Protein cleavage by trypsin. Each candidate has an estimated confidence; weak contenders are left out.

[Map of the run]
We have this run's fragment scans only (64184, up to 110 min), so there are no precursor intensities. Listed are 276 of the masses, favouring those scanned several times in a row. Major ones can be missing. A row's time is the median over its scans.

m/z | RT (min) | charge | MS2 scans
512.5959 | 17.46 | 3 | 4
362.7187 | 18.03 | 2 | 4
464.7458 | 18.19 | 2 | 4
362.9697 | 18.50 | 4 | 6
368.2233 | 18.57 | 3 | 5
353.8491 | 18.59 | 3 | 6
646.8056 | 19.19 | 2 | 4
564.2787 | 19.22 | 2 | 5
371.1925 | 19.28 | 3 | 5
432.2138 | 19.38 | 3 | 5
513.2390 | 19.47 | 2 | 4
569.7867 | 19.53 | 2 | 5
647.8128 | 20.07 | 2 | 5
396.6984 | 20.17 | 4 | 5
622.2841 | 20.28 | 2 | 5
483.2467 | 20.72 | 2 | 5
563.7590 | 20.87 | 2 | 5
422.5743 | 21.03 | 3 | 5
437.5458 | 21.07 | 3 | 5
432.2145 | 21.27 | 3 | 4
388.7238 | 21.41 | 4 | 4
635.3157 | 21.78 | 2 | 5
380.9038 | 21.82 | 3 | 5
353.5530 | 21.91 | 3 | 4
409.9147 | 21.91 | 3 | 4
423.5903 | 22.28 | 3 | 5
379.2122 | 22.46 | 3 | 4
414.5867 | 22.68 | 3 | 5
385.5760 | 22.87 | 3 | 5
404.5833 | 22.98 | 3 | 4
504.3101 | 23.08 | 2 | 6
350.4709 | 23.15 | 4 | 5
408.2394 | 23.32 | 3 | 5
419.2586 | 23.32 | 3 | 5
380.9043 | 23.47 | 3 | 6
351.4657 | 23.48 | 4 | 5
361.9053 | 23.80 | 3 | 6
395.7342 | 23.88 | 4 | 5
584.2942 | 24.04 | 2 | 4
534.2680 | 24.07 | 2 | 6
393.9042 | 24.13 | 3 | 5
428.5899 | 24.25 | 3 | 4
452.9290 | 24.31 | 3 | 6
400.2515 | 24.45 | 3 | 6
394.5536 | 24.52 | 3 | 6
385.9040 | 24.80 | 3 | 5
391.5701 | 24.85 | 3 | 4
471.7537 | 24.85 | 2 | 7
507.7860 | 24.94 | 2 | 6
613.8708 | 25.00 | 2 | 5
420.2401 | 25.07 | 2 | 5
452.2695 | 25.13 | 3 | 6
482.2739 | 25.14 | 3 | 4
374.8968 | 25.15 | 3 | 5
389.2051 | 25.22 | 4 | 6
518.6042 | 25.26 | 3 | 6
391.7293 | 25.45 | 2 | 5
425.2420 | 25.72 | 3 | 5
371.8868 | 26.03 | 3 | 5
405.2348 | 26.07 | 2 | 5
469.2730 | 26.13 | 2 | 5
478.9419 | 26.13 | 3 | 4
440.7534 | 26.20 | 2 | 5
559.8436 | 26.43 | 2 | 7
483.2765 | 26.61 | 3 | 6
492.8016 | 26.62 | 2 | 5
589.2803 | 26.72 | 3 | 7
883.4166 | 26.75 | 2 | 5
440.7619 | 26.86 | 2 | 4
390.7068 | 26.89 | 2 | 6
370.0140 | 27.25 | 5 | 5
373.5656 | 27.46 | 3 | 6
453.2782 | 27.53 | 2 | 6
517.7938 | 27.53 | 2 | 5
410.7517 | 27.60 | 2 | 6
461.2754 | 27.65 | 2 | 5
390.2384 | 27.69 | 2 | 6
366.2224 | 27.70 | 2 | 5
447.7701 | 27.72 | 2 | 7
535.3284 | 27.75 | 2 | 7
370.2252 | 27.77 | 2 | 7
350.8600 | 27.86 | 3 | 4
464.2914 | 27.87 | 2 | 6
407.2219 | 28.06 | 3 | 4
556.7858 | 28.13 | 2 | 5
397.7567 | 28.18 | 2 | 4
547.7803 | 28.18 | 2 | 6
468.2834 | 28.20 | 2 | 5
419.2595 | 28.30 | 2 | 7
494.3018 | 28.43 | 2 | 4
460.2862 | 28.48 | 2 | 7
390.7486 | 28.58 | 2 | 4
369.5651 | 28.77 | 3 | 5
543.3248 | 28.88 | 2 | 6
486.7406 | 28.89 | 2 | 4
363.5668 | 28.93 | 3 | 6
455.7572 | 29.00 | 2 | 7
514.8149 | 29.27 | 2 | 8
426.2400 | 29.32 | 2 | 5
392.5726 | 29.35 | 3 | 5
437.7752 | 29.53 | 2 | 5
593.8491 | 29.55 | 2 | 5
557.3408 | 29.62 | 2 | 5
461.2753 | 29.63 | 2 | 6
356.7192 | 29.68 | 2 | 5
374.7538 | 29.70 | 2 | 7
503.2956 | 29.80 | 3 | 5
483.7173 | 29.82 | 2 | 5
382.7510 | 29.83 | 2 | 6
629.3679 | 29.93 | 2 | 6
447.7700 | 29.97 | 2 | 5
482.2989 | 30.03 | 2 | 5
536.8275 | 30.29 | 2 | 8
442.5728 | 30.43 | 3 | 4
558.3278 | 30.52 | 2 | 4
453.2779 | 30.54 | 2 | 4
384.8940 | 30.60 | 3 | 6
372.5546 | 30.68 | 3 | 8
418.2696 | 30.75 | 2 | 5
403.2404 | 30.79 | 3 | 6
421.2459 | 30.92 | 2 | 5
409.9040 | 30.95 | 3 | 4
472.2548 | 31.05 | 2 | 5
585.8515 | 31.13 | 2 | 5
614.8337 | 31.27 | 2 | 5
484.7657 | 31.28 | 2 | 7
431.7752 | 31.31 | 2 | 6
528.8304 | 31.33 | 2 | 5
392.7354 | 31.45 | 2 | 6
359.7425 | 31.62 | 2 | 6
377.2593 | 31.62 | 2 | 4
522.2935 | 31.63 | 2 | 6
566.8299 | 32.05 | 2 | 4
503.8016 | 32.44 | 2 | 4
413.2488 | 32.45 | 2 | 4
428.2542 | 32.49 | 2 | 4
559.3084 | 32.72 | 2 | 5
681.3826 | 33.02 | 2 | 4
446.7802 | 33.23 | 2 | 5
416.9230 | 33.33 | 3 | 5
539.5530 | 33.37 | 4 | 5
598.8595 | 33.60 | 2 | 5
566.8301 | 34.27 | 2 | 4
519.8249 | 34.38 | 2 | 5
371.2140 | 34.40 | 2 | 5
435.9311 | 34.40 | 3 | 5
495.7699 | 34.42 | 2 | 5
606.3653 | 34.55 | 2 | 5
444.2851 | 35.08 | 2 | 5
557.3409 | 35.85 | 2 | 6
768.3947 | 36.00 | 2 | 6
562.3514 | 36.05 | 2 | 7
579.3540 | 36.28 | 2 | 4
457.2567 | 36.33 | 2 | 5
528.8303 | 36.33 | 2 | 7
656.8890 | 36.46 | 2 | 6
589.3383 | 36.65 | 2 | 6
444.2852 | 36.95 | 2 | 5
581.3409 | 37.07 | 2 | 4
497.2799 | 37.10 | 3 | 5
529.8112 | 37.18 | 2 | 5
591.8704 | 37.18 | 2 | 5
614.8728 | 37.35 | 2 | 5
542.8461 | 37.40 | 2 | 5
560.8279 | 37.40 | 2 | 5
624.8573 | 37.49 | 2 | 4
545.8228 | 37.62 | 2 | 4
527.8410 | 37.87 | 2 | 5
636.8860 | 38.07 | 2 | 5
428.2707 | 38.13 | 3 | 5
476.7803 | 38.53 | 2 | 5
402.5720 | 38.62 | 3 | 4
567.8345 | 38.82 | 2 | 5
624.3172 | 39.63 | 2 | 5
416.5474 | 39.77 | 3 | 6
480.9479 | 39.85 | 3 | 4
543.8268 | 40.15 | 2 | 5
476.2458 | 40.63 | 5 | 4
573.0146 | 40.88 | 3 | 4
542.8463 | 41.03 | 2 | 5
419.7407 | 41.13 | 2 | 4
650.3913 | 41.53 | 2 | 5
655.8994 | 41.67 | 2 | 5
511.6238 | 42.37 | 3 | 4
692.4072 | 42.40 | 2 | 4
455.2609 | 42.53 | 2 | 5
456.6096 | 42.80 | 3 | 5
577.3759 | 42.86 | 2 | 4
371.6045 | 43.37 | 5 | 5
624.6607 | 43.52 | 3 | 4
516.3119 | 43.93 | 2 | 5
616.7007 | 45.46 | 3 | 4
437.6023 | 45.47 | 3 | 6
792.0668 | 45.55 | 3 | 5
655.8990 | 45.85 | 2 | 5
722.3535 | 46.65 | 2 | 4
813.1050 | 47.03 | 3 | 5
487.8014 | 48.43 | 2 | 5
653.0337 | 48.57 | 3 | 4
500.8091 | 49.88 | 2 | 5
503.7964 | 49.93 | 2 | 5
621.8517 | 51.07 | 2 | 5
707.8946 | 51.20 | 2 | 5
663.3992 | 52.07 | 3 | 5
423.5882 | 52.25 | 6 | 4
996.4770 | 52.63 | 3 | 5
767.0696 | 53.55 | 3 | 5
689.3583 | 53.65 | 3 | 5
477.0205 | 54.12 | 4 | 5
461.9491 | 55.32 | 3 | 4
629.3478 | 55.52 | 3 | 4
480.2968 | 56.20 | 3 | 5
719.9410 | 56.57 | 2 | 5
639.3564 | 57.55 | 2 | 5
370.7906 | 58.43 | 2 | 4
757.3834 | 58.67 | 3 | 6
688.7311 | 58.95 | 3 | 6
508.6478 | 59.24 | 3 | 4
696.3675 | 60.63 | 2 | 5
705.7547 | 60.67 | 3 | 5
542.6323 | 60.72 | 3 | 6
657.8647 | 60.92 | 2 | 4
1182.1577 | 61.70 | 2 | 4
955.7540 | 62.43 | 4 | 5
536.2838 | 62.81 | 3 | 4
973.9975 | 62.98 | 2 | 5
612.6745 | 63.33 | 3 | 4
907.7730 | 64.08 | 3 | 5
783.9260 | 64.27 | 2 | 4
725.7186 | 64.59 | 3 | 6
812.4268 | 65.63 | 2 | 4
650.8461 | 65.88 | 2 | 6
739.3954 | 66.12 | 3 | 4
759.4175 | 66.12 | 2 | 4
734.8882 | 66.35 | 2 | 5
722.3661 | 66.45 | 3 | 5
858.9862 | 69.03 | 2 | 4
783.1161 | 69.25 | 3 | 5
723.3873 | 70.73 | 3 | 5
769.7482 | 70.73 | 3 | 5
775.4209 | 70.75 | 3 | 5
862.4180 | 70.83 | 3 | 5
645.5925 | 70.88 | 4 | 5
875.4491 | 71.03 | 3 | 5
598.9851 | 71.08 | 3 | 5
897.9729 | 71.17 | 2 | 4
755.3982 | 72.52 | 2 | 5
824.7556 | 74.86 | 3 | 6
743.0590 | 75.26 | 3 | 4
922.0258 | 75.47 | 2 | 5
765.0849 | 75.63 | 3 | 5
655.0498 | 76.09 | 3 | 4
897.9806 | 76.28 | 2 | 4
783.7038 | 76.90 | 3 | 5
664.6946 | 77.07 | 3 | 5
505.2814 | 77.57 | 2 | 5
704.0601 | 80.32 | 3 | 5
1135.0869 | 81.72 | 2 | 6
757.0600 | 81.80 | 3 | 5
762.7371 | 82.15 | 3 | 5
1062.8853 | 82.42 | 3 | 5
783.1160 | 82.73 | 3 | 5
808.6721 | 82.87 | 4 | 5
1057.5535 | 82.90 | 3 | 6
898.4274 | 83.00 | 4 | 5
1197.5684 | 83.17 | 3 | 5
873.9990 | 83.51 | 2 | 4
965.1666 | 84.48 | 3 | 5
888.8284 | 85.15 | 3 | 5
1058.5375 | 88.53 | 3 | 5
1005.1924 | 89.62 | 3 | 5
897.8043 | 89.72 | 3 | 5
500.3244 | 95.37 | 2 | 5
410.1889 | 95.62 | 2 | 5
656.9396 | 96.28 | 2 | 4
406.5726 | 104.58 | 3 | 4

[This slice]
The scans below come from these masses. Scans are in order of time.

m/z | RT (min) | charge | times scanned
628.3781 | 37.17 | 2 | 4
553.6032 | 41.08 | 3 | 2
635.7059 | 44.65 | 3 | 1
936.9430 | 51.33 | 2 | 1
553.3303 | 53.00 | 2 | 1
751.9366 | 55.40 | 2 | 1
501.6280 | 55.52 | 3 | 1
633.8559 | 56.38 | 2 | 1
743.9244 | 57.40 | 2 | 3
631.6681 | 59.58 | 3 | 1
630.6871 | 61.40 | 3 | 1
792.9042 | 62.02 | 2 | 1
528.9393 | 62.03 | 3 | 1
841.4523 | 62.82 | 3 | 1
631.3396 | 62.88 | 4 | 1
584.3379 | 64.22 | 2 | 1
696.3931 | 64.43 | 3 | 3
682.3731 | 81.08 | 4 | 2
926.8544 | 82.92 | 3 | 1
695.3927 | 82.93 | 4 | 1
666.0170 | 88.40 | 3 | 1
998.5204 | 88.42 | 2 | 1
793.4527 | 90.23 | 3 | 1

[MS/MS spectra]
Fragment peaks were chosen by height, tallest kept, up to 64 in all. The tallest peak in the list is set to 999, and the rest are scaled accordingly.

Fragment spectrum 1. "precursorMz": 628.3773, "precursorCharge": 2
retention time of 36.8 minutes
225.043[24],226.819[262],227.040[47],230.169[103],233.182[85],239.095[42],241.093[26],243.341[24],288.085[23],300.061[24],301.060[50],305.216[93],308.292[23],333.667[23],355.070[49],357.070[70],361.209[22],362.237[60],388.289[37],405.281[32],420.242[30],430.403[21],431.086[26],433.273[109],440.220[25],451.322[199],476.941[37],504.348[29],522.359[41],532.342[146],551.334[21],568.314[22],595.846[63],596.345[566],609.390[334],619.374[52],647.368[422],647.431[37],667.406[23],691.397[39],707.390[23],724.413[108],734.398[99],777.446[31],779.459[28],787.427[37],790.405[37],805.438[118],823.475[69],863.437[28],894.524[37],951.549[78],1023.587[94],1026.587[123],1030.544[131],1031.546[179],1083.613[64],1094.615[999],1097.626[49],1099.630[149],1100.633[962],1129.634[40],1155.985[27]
Potential peptides:
* (+304.21)-GAVDSAK(+304.21)	0.99
Labelled peaks: 305.216 tag ion, 362.237 b1, 405.281 a2, 433.273 b2, 451.322 y1, 504.348 a3, 522.359 y2, 532.342 b3, 609.390 y3, 619.374 p-H2O 2+, 647.368 b4, 707.390 y4-NH3, 724.413 y4, 734.398 b5, 777.446 a6, 787.427 b6-H2O, 805.438 b6, 823.475 y5, 894.524 y6

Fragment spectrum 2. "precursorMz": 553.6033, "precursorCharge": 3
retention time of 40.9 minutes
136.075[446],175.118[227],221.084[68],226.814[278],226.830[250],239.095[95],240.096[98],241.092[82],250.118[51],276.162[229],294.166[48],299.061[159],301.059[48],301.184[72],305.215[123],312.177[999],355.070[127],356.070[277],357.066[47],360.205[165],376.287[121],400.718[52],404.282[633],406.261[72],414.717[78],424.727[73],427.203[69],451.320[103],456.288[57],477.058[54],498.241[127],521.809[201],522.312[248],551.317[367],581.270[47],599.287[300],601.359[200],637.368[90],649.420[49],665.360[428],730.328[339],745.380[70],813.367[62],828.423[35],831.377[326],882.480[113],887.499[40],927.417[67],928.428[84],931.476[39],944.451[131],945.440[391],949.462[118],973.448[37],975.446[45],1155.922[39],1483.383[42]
Potential peptides:
* (+304.21)-VM(+15.99)NYTMTADHR	0.99
Labelled peaks: 136.075 imm. Y, 175.118 y1, 294.166 y2-H2O, 305.215 tag ion, 312.177 y2, 376.287 a1, 404.282 b1, 427.203 y3, 498.241 y4, 551.317 b2, 599.287 y5, 601.359 b3-CH4SO, 637.368 a3, 665.360 b3, 730.328 y6, 813.367 y7-H2O, 828.423 b4, 831.377 y7

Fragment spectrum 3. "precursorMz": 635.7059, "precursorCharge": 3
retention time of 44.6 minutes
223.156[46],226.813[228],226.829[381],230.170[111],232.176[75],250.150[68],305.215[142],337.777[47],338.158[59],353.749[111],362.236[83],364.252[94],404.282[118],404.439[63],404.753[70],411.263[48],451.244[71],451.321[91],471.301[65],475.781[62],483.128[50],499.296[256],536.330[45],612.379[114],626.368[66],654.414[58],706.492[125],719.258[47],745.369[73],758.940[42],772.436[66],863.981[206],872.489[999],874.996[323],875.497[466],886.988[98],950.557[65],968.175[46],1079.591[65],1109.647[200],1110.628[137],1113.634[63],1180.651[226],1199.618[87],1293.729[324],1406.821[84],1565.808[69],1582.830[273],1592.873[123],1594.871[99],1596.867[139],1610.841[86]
Potential peptides:
* (+304.21)-GHILTEEDK(+304.21)VR	0.99
Labelled peaks: 250.150 b2 2+, 305.215 tag ion, 353.749 y3 2+, 362.236 b1, 404.753 b5-H2O 2+, 411.263 y4 2+, 471.301 a2, 475.781 y5 2+, 499.296 b2, 612.379 b3, 706.492 y3, 772.436 y10 2+, 950.557 y5, 1079.591 y6, 1180.651 y7, 1199.618 b8, 1293.729 y8, 1406.821 y9

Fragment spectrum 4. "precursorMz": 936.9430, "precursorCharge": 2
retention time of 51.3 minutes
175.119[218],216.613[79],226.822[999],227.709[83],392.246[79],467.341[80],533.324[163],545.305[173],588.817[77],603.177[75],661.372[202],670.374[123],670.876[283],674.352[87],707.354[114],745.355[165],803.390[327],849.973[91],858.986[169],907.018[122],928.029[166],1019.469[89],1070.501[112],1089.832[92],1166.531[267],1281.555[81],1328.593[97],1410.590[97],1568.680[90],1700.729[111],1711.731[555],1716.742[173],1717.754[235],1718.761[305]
Potential peptides:
* (+304.21)-SAEDFTDEEQIER	0.99
Labelled peaks: 175.119 y1, 392.246 b1, 545.305 y4, 674.352 y5, 707.354 b4, 803.390 y6, 1019.469 y8, 1070.501 b7, 1166.531 y9, 1281.555 y10, 1328.593 b9, 1410.590 y11

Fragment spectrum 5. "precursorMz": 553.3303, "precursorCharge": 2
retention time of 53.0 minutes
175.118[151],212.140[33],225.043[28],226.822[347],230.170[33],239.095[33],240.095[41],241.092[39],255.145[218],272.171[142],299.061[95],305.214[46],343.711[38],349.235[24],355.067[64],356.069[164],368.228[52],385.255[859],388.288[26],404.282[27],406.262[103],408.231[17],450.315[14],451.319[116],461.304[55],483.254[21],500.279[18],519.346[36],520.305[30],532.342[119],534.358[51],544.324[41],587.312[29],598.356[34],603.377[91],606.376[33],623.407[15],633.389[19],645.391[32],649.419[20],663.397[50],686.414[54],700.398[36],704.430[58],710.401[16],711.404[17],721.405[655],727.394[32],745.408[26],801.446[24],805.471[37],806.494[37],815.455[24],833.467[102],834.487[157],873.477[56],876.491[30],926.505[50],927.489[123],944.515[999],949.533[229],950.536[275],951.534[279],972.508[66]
Potential peptides:
* (+304.21)-TLSDLPR	0.99
Labelled peaks: 175.118 y1, 255.145 y2-NH3, 272.171 y2, 305.214 tag ion, 368.228 y3-NH3, 385.255 y3, 406.262 b1, 483.254 y4-NH3, 500.279 y4, 519.346 b2, 544.324 p-H2O 2+, 587.312 y5, 606.376 b3, 700.398 y6, 721.405 b4, 806.494 a5, 834.487 b5

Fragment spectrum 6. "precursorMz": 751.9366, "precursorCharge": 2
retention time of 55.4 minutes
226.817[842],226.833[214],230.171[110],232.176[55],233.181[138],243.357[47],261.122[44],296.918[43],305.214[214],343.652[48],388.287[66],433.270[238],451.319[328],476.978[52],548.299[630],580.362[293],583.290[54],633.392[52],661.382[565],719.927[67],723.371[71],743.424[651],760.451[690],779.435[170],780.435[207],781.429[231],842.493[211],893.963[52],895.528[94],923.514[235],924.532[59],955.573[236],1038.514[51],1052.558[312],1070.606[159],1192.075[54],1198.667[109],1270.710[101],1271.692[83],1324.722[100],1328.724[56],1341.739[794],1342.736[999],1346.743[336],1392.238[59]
Potential peptides:
* (+304.21)-QDLVYEK(+304.21)	0.99
Labelled peaks: 305.214 tag ion, 433.270 b1, 451.319 y1, 548.299 b2, 580.362 y2, 633.392 a3, 661.382 b3, 743.424 y3, 760.451 b4, 842.493 y4, 923.514 b5, 955.573 y5, 1052.558 b6, 1070.606 y6

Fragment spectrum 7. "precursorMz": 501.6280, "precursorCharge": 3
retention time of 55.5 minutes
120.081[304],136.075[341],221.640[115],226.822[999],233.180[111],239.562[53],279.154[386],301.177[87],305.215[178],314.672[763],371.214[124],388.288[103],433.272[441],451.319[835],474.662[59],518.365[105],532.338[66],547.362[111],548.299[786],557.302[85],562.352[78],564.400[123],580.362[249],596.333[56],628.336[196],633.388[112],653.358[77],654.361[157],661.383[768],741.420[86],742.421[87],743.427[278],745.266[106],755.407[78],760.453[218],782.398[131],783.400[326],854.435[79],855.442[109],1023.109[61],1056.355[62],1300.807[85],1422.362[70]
Same neutral mass as scan 6, at another charge and at about the same time. The peaks in common include that scan's b1, b2, b3, b4, y1, y2 and y3.
Potential peptides:
* (+304.21)-QDLVYEK(+304.21)	0.99
Labelled peaks: 136.075 imm. Y, 305.215 tag ion, 433.272 b1, 451.319 y1, 548.299 b2, 562.352 y2-H2O, 580.362 y2, 633.388 a3, 661.383 b3, 743.427 y3, 760.453 b4

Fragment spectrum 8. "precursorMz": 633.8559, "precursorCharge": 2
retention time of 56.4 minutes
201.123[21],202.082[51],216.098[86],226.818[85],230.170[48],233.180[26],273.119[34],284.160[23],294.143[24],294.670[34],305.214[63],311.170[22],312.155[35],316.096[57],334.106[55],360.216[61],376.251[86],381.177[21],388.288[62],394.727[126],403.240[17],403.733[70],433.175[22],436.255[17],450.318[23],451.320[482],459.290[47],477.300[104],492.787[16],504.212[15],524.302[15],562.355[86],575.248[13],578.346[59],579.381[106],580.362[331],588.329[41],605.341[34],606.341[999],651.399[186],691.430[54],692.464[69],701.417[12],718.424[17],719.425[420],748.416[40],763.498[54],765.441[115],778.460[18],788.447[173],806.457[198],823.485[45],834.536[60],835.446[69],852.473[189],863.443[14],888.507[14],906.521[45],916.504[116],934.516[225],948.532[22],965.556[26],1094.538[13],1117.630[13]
Potential peptides:
* DSMVAALQK(+304.21)	0.99
Labelled peaks: 305.214 tag ion, 316.096 b3-H2O, 334.106 b3, 433.175 b4, 451.320 y1, 504.212 b5, 562.355 y2-NH3, 575.248 b6, 579.381 y2, 692.464 y3, 763.498 y4, 834.536 y5

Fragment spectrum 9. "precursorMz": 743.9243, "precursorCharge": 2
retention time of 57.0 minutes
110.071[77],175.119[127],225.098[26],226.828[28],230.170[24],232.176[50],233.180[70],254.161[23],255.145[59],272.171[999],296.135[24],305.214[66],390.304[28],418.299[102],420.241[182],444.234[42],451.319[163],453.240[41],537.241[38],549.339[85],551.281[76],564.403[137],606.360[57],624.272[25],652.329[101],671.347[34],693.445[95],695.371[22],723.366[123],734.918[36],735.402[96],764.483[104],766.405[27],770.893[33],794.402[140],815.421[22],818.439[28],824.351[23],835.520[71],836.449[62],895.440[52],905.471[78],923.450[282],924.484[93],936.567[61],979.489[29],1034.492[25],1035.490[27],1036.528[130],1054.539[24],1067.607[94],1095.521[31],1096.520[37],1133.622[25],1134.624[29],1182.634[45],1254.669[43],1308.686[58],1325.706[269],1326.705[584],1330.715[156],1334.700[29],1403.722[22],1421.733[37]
Potential peptides:
* (+304.21)-DMTAAELK(+304.21)	0.99
Labelled peaks: 305.214 tag ion, 420.241 b1, 451.319 y1, 551.281 b2, 564.403 y2, 652.329 b3, 693.445 y3, 695.371 a4, 723.366 b4, 734.918 p-H2O 2+, 764.483 y4, 766.405 a5, 794.402 b5, 835.520 y5, 923.450 b6, 936.567 y6, 1036.528 b7, 1067.607 y7
Likely co-fragmented peptide: (+304.21)-LMGETSPIAESHAVNDPR, charge 3, m/z 743.38; its peaks: 175.119 y1, 272.171 y2, 549.339 b2, 606.360 b3, 671.347 y6, 735.402 b4, 836.449 b5, 895.440 y8, 1095.521 y10, 1133.622 b8

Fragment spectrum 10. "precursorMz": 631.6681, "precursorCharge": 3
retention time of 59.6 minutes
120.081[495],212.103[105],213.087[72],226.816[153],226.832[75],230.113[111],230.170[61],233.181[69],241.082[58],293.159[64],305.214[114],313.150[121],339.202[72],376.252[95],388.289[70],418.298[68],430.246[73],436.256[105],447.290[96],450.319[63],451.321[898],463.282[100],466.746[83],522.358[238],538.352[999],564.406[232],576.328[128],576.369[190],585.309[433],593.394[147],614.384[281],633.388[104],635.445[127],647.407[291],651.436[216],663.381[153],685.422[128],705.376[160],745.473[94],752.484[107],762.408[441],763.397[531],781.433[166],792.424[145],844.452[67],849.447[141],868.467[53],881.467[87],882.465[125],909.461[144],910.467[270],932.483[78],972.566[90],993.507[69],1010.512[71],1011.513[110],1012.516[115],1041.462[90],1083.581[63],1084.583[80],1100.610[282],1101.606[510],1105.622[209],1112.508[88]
Potential peptides:
* (+304.21)-MLGGEGTEEAYK(+304.21)	0.99
Labelled peaks: 305.214 tag ion, 436.256 b1, 451.321 y1, 614.384 y2, 663.381 b4, 685.422 y3, 792.424 b5, 849.447 b6, 932.483 b7-H2O
Likely co-fragmented peptide: (+304.21)-AAEEGFTQTISK(+304.21), charge 3, m/z 630.69; its peaks: 447.290 b2, 538.352 y2, 576.328 b3, 651.436 y3, 705.376 b4, 752.484 y4, 909.461 b6, 1010.512 b7

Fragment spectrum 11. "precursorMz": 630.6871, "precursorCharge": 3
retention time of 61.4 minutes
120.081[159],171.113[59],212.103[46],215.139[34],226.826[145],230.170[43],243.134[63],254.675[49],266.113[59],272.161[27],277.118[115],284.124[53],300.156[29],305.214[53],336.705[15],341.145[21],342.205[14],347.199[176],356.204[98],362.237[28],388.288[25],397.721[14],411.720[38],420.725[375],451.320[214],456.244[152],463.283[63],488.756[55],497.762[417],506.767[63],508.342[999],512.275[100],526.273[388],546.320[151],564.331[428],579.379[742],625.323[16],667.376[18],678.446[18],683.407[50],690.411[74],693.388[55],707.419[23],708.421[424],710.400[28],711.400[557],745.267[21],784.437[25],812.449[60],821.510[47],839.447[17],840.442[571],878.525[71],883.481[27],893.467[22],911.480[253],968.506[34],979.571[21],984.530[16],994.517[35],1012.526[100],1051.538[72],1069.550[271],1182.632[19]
Potential peptides:
* (+304.21)-GTTFEATGLEAGK(+304.21)	0.99
Labelled peaks: 120.081 imm. F, 171.113 internal GL, 215.139 internal LE-CO, 243.134 internal LE, 254.675 y2 2+, 272.161 internal TGL, 277.118 internal FE, 300.156 internal GLE, 305.214 tag ion, 362.237 b1, 451.320 y1, 463.283 b2, 508.342 y2, 546.320 b3-H2O, 564.331 b3, 579.379 y3, 683.407 a4, 690.411 y4-H2O, 693.388 b4-H2O, 708.421 y4, 711.400 b4, 812.449 a5, 821.510 y5, 840.442 b5, 878.525 y6, 883.481 a6, 893.467 b6-H2O, 911.480 b6, 979.571 y7, 984.530 a7, 994.517 b7-H2O, 1012.526 b7, 1051.538 b8-H2O, 1069.550 b8, 1182.632 b9

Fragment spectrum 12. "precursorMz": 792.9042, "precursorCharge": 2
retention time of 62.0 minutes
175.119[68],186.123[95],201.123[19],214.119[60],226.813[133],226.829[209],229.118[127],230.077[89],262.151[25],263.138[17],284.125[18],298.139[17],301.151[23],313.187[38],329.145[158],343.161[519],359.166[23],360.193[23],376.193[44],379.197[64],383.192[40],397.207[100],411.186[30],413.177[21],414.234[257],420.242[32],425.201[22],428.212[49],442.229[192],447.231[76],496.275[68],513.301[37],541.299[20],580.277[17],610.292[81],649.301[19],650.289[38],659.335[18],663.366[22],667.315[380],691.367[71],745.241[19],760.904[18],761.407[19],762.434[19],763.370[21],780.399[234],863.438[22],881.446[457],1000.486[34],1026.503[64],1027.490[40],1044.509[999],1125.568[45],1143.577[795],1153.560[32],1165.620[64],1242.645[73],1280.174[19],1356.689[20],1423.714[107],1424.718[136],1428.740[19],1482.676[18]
Potential peptides:
* LDNVVYTLGYANSR	0.99
Labelled peaks: 175.119 y1, 186.123 internal NV-CO, 201.123 a2, 214.119 internal NV, 229.118 b2, 230.077 internal DN, 262.151 y2, 263.138 internal VY, 313.187 internal NVV, 329.145 internal DNV, 343.161 b3, 359.166 y3-NH3, 376.193 y3, 414.234 a4, 425.201 b4-NH3, 428.212 internal DNVV, 442.229 b4, 447.231 y4, 513.301 a5, 541.299 b5, 610.292 y5, 649.301 y6-H2O, 650.289 y6-NH3, 667.315 y6, 763.370 y7-NH3, 780.399 y7, 863.438 y8-H2O, 881.446 y8, 1026.503 y9-H2O, 1027.490 y9-NH3, 1044.509 y9, 1125.568 y10-H2O, 1143.577 y10, 1242.645 y11, 1356.689 y12

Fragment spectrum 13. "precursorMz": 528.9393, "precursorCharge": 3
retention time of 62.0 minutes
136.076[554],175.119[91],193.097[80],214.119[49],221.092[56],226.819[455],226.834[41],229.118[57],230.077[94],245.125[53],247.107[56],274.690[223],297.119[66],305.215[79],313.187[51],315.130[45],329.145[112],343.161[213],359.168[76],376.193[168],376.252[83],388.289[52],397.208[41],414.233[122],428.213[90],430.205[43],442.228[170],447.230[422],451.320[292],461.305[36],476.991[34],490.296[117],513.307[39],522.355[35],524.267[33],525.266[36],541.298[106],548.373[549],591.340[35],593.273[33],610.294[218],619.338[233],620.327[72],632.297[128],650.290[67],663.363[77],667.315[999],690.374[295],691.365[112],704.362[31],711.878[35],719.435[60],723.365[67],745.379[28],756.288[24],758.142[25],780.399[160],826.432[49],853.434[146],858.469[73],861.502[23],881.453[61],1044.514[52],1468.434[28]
Same neutral mass as scan 12, at another charge and at about the same time. Recurring here: scan 12's y1, y3, y4, y5, y6, y7, y8 and y9.
Potential peptides:
* LDNVVYTLGYANSR	0.99
Labelled peaks: 136.076 imm. Y, 175.119 y1, 193.097 internal GY-CO, 214.119 internal NV, 221.092 internal GY, 229.118 b2, 230.077 internal DN, 245.125 y2-NH3, 313.187 internal NVV, 329.145 internal DNV, 343.161 b3, 359.168 y3-NH3, 376.193 y3, 414.233 a4, 428.213 internal DNVV, 430.205 y4-NH3, 442.228 b4, 447.230 y4, 513.307 a5, 524.267 b5-NH3, 541.298 b5, 593.273 y5-NH3, 610.294 y5, 650.290 y6-NH3, 667.315 y6, 704.362 b6, 780.399 y7, 881.453 y8, 1044.514 y9

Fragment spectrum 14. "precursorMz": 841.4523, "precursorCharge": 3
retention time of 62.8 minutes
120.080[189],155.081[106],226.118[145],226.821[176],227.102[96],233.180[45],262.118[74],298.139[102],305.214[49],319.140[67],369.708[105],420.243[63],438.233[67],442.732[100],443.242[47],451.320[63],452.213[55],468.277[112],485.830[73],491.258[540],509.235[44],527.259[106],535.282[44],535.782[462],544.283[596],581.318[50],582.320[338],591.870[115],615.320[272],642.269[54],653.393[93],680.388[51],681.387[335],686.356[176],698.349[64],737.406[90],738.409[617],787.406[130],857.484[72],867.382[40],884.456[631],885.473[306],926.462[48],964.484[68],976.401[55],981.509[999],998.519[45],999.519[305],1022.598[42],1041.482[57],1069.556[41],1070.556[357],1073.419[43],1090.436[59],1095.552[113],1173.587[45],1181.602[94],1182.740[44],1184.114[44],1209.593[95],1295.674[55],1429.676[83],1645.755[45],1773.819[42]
Potential peptides:
* (+304.21)-DMFLDDQGNPDSK(+304.21)K(+304.21)	0.90
Labelled peaks: 120.080 imm. F, 305.214 tag ion, 420.243 b1, 451.320 y1, 485.830 y3 2+, 591.870 y5 2+, 698.349 b3, 926.462 b5, 1041.482 b6, 1182.740 y5

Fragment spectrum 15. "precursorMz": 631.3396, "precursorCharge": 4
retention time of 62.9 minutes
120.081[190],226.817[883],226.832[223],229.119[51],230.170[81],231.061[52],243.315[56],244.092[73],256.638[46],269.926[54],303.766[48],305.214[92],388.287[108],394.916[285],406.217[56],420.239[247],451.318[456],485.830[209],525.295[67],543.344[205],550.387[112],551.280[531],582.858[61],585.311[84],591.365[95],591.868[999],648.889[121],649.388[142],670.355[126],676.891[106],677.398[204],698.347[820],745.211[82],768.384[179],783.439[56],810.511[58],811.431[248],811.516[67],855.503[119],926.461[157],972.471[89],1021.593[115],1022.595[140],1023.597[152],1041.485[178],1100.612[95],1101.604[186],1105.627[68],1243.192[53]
Same neutral mass as scan 14, at another charge and at about the same time. Recurring here: that scan's b1, b3, b5, b6, y1, y3 2+ and y5 2+.
Potential peptides:
* (+304.21)-DMFLDDQGNPDSK(+304.21)K(+304.21)	0.99
Labelled peaks: 120.081 imm. F, 229.119 internal LD, 231.061 internal DD, 244.092 internal DQ, 305.214 tag ion, 394.916 y5 3+, 420.239 b1, 451.318 y1, 485.830 y3 2+, 543.344 y4 2+, 551.280 b2, 582.858 y5-H2O 2+, 591.868 y5 2+, 648.889 y6 2+, 649.388 y6 2+ M+1, 670.355 a3, 677.398 y7 2+, 698.347 b3, 783.439 a4, 811.431 b4, 926.461 b5, 1041.485 b6

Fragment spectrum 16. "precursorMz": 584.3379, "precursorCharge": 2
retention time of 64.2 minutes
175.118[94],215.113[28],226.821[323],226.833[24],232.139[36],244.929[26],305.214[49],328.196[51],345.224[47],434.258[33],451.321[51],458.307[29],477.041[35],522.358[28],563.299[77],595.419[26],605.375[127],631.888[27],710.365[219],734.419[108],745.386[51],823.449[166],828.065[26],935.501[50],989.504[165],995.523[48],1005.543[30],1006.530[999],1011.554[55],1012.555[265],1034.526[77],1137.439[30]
Potential peptides:
* (+304.21)-EEFILGR	0.99
Labelled peaks: 175.118 y1, 215.113 y2-NH3, 232.139 y2, 305.214 tag ion, 328.196 y3-NH3, 345.224 y3, 434.258 b1, 458.307 y4, 563.299 b2, 605.375 y5, 710.365 b3, 734.419 y6, 823.449 b4

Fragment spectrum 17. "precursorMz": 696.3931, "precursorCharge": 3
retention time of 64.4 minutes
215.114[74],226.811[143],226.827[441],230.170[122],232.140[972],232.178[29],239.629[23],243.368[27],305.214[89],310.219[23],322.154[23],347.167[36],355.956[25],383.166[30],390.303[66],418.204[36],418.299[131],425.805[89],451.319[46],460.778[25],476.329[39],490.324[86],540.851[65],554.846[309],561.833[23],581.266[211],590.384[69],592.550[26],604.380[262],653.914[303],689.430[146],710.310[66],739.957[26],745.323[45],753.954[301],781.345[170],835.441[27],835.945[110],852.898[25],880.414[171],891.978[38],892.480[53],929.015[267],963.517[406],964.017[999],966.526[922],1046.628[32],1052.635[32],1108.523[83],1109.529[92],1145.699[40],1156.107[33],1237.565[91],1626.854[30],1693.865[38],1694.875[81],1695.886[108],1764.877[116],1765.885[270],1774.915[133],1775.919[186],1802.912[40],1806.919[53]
Potential peptides:
* (+304.21)-LK(+304.21)EEVVAEYADGR	0.99
Labelled peaks: 215.114 y2-NH3, 232.140 y2, 305.214 tag ion, 347.167 y3, 390.303 a1, 418.204 y4, 418.299 b1, 425.805 b2 2+, 490.324 b3 2+, 554.846 b4 2+, 581.266 y5, 604.380 b5 2+, 653.914 b6 2+, 689.430 b7 2+, 710.310 y6, 753.954 b8 2+, 781.345 y7, 835.441 y12 2+, 880.414 y8, 1108.523 y10, 1109.529 y10 M+1, 1237.565 y11

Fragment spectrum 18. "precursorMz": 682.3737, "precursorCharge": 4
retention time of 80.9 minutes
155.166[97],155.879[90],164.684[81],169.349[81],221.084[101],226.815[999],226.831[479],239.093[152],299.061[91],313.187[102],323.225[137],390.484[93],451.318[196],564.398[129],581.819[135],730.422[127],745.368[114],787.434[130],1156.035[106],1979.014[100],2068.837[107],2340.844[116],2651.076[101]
Potential peptides: unidentified

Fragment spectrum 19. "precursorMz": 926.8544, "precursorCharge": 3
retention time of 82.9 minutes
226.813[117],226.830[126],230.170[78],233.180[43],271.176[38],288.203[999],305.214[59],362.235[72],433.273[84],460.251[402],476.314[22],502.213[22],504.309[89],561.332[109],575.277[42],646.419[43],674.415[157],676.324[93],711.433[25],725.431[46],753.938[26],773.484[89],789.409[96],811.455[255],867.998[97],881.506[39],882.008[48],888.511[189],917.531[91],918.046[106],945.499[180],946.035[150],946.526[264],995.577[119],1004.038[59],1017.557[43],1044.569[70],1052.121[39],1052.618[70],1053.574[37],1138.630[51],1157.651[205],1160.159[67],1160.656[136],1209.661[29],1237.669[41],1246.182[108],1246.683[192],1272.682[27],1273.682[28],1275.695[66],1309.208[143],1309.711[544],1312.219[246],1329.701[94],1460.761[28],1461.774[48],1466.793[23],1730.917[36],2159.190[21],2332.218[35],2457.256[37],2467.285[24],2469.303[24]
Potential peptides:
* (+304.21)-GAAGIVDEK(+304.21)GDLVGVITDGDIR	0.99
Labelled peaks: 271.176 y2-NH3, 288.203 y2, 305.214 tag ion, 362.235 b1, 433.273 b2, 460.251 y4, 476.314 a3, 504.309 b3, 561.332 b4, 575.277 y5, 646.419 a5, 674.415 b5, 676.324 y6, 725.431 b9 2+, 753.938 b10 2+, 773.484 b6, 789.409 y7, 811.455 b11 2+, 867.998 b12 2+, 881.506 y14 2+, 882.008 y14 2+ M+1, 888.511 b7, 917.531 b13 2+, 945.499 y9, 946.035 b14 2+, 995.577 b15 2+, 1017.557 b8, 1044.569 y10, 1052.121 b16 2+, 1052.618 b16 2+ M+1, 1157.651 y11, 1160.159 b18 2+, 1160.656 b18 2+ M+1, 1237.669 b20-NH3 2+, 1246.182 b20 2+, 1246.683 b20 2+ M+1, 1272.682 y12, 1273.682 y12 M+1, 1329.701 y13

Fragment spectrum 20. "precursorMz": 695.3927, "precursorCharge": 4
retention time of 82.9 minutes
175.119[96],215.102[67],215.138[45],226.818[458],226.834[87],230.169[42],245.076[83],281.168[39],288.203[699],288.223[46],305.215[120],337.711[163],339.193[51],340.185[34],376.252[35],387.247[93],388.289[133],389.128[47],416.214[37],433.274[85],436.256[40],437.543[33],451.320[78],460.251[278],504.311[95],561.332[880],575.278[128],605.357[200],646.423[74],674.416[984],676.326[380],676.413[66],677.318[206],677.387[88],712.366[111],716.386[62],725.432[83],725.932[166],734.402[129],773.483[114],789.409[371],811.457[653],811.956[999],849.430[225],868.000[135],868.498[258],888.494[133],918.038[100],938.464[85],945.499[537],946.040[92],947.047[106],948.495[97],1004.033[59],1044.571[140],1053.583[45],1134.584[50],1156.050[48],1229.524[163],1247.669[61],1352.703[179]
The same neutral mass as scan 19, at another charge and at about the same time. Shared peaks include scan 19's b14 2+, y2, y4, y5, y6, y7, y9 and y10.
Potential peptides:
* (+304.21)-GAAGIVDEK(+304.21)GDLVGVITDGDIR	0.99
Labelled peaks: 175.119 y1, 215.102 internal VD, 215.138 internal IT, 245.076 internal DE, 288.203 y2, 305.215 tag ion, 389.128 internal TDGD, 433.274 b2, 460.251 y4, 504.311 b3, 561.332 b4, 575.278 y5, 605.357 internal K(+304.21)GD, 646.423 a5, 674.416 b5, 676.326 y6, 725.432 b9 2+, 734.402 internal DEK(+304.21)G, 773.483 b6, 789.409 y7, 811.457 b11 2+, 811.956 b11 2+ M+1, 868.000 b12 2+, 868.498 b12 2+ M+1, 945.499 y9, 946.040 b14 2+, 1044.571 y10

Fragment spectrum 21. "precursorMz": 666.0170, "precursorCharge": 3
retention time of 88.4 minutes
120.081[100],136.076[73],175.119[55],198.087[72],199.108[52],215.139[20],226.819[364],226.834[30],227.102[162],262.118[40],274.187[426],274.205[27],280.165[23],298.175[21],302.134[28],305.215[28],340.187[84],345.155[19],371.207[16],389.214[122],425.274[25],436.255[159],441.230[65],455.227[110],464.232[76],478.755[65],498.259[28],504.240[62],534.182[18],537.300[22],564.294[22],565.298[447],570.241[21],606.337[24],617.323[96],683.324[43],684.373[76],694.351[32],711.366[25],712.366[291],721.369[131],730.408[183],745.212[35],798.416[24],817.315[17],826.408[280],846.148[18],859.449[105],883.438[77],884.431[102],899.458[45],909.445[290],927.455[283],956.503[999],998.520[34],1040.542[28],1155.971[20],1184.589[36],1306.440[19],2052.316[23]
Potential peptides:
* (+304.21)-MEFNTIPEIIDDVR	0.99
Labelled peaks: 120.081 imm. F, 175.119 y1, 199.108 internal PE-CO, 215.139 internal TI, 227.102 internal PE, 262.118 internal FN, 274.187 y2, 305.215 tag ion, 340.187 internal IPE, 371.207 y3-H2O, 389.214 y3, 436.255 b1, 478.755 y8 2+, 504.240 y4, 537.300 a2, 565.298 b2, 617.323 y5, 683.324 internal PEIIDD, 684.373 a3, 694.351 b3-H2O, 712.366 b3, 730.408 y6, 798.416 a4, 826.408 b4, 859.449 y7, 899.458 a5, 909.445 b5-H2O, 927.455 b5, 956.503 y8, 998.520 p 2+, 1040.542 b6

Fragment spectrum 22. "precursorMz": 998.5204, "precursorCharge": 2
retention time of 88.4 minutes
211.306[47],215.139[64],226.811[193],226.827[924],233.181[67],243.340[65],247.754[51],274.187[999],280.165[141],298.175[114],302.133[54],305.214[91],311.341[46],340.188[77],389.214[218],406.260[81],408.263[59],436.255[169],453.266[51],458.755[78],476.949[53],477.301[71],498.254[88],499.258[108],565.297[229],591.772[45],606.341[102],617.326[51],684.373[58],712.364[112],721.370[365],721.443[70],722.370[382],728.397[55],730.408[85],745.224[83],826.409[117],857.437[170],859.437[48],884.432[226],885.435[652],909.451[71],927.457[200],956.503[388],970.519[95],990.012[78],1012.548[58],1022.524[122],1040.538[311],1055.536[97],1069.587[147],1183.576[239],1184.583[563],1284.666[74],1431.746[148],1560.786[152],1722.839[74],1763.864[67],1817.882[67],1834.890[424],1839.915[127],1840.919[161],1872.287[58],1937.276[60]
The same neutral mass as scan 21, in a different charge state and at about the same time. Recurring here: scan 21's b4, b5, b6, y2, y3, y5, y6 and y8.
Potential peptides:
* (+304.21)-MEFNTIPEIIDDVR	0.99
Labelled peaks: 274.187 y2, 305.214 tag ion, 340.188 internal IPE, 389.214 y3, 408.263 a1, 436.255 b1, 565.297 b2, 617.326 y5, 684.373 a3, 712.364 b3, 730.408 y6, 826.409 b4, 909.451 b5-H2O, 927.457 b5, 956.503 y8, 990.012 p-NH3 2+, 1012.548 a6, 1022.524 b6-H2O, 1040.538 b6, 1069.587 y9, 1284.666 y11, 1431.746 y12, 1560.786 y13

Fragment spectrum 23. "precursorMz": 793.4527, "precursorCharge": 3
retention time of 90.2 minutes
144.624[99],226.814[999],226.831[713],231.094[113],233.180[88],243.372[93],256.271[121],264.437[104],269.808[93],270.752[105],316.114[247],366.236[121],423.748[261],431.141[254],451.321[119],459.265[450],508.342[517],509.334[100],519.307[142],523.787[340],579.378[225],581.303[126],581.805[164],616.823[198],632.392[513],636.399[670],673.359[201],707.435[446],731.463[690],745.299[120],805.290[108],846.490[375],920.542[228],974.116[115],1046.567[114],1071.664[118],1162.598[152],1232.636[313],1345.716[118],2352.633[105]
Potential peptides:
* (+304.21)-DVIVN(+0.98)AEDAIIGGVAGAGK(+304.21)	0.99
Labelled peaks: 316.114 internal N(+0.98)AE, 423.748 y7-NH3 2+, 431.141 internal N(+0.98)AED, 451.321 y1, 508.342 y2, 519.307 b2, 579.378 y3, 632.392 b3, 636.399 y4, 707.435 y5, 731.463 b4, 846.490 b5, 920.542 y8, 1046.567 b7, 1232.636 b9, 1345.716 b10

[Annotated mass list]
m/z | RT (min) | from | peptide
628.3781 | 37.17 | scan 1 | (+304.21)-GAVDSAK(+304.21)
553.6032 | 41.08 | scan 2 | (+304.21)-VM(+15.99)NYTMTADHR
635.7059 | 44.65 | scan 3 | (+304.21)-GHILTEEDK(+304.21)VR
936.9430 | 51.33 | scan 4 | (+304.21)-SAEDFTDEEQIER
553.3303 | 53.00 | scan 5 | (+304.21)-TLSDLPR
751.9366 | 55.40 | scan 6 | (+304.21)-QDLVYEK(+304.21)
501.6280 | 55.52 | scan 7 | (+304.21)-QDLVYEK(+304.21)
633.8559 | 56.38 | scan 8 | DSMVAALQK(+304.21)
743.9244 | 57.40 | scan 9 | (+304.21)-DMTAAELK(+304.21)
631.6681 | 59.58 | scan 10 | (+304.21)-MLGGEGTEEAYK(+304.21)
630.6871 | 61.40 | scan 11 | (+304.21)-GTTFEATGLEAGK(+304.21)
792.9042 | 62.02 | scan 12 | LDNVVYTLGYANSR
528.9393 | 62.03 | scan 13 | LDNVVYTLGYANSR
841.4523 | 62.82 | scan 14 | (+304.21)-DMFLDDQGNPDSK(+304.21)K(+304.21)
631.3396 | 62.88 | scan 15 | (+304.21)-DMFLDDQGNPDSK(+304.21)K(+304.21)
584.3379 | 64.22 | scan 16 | (+304.21)-EEFILGR
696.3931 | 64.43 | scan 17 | (+304.21)-LK(+304.21)EEVVAEYADGR
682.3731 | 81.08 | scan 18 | no label
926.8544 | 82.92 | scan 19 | (+304.21)-GAAGIVDEK(+304.21)GDLVGVITDGDIR
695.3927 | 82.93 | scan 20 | (+304.21)-GAAGIVDEK(+304.21)GDLVGVITDGDIR
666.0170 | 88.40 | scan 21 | (+304.21)-MEFNTIPEIIDDVR
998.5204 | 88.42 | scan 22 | (+304.21)-MEFNTIPEIIDDVR
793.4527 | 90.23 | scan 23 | (+304.21)-DVIVN(+0.98)AEDAIIGGVAGAGK(+304.21)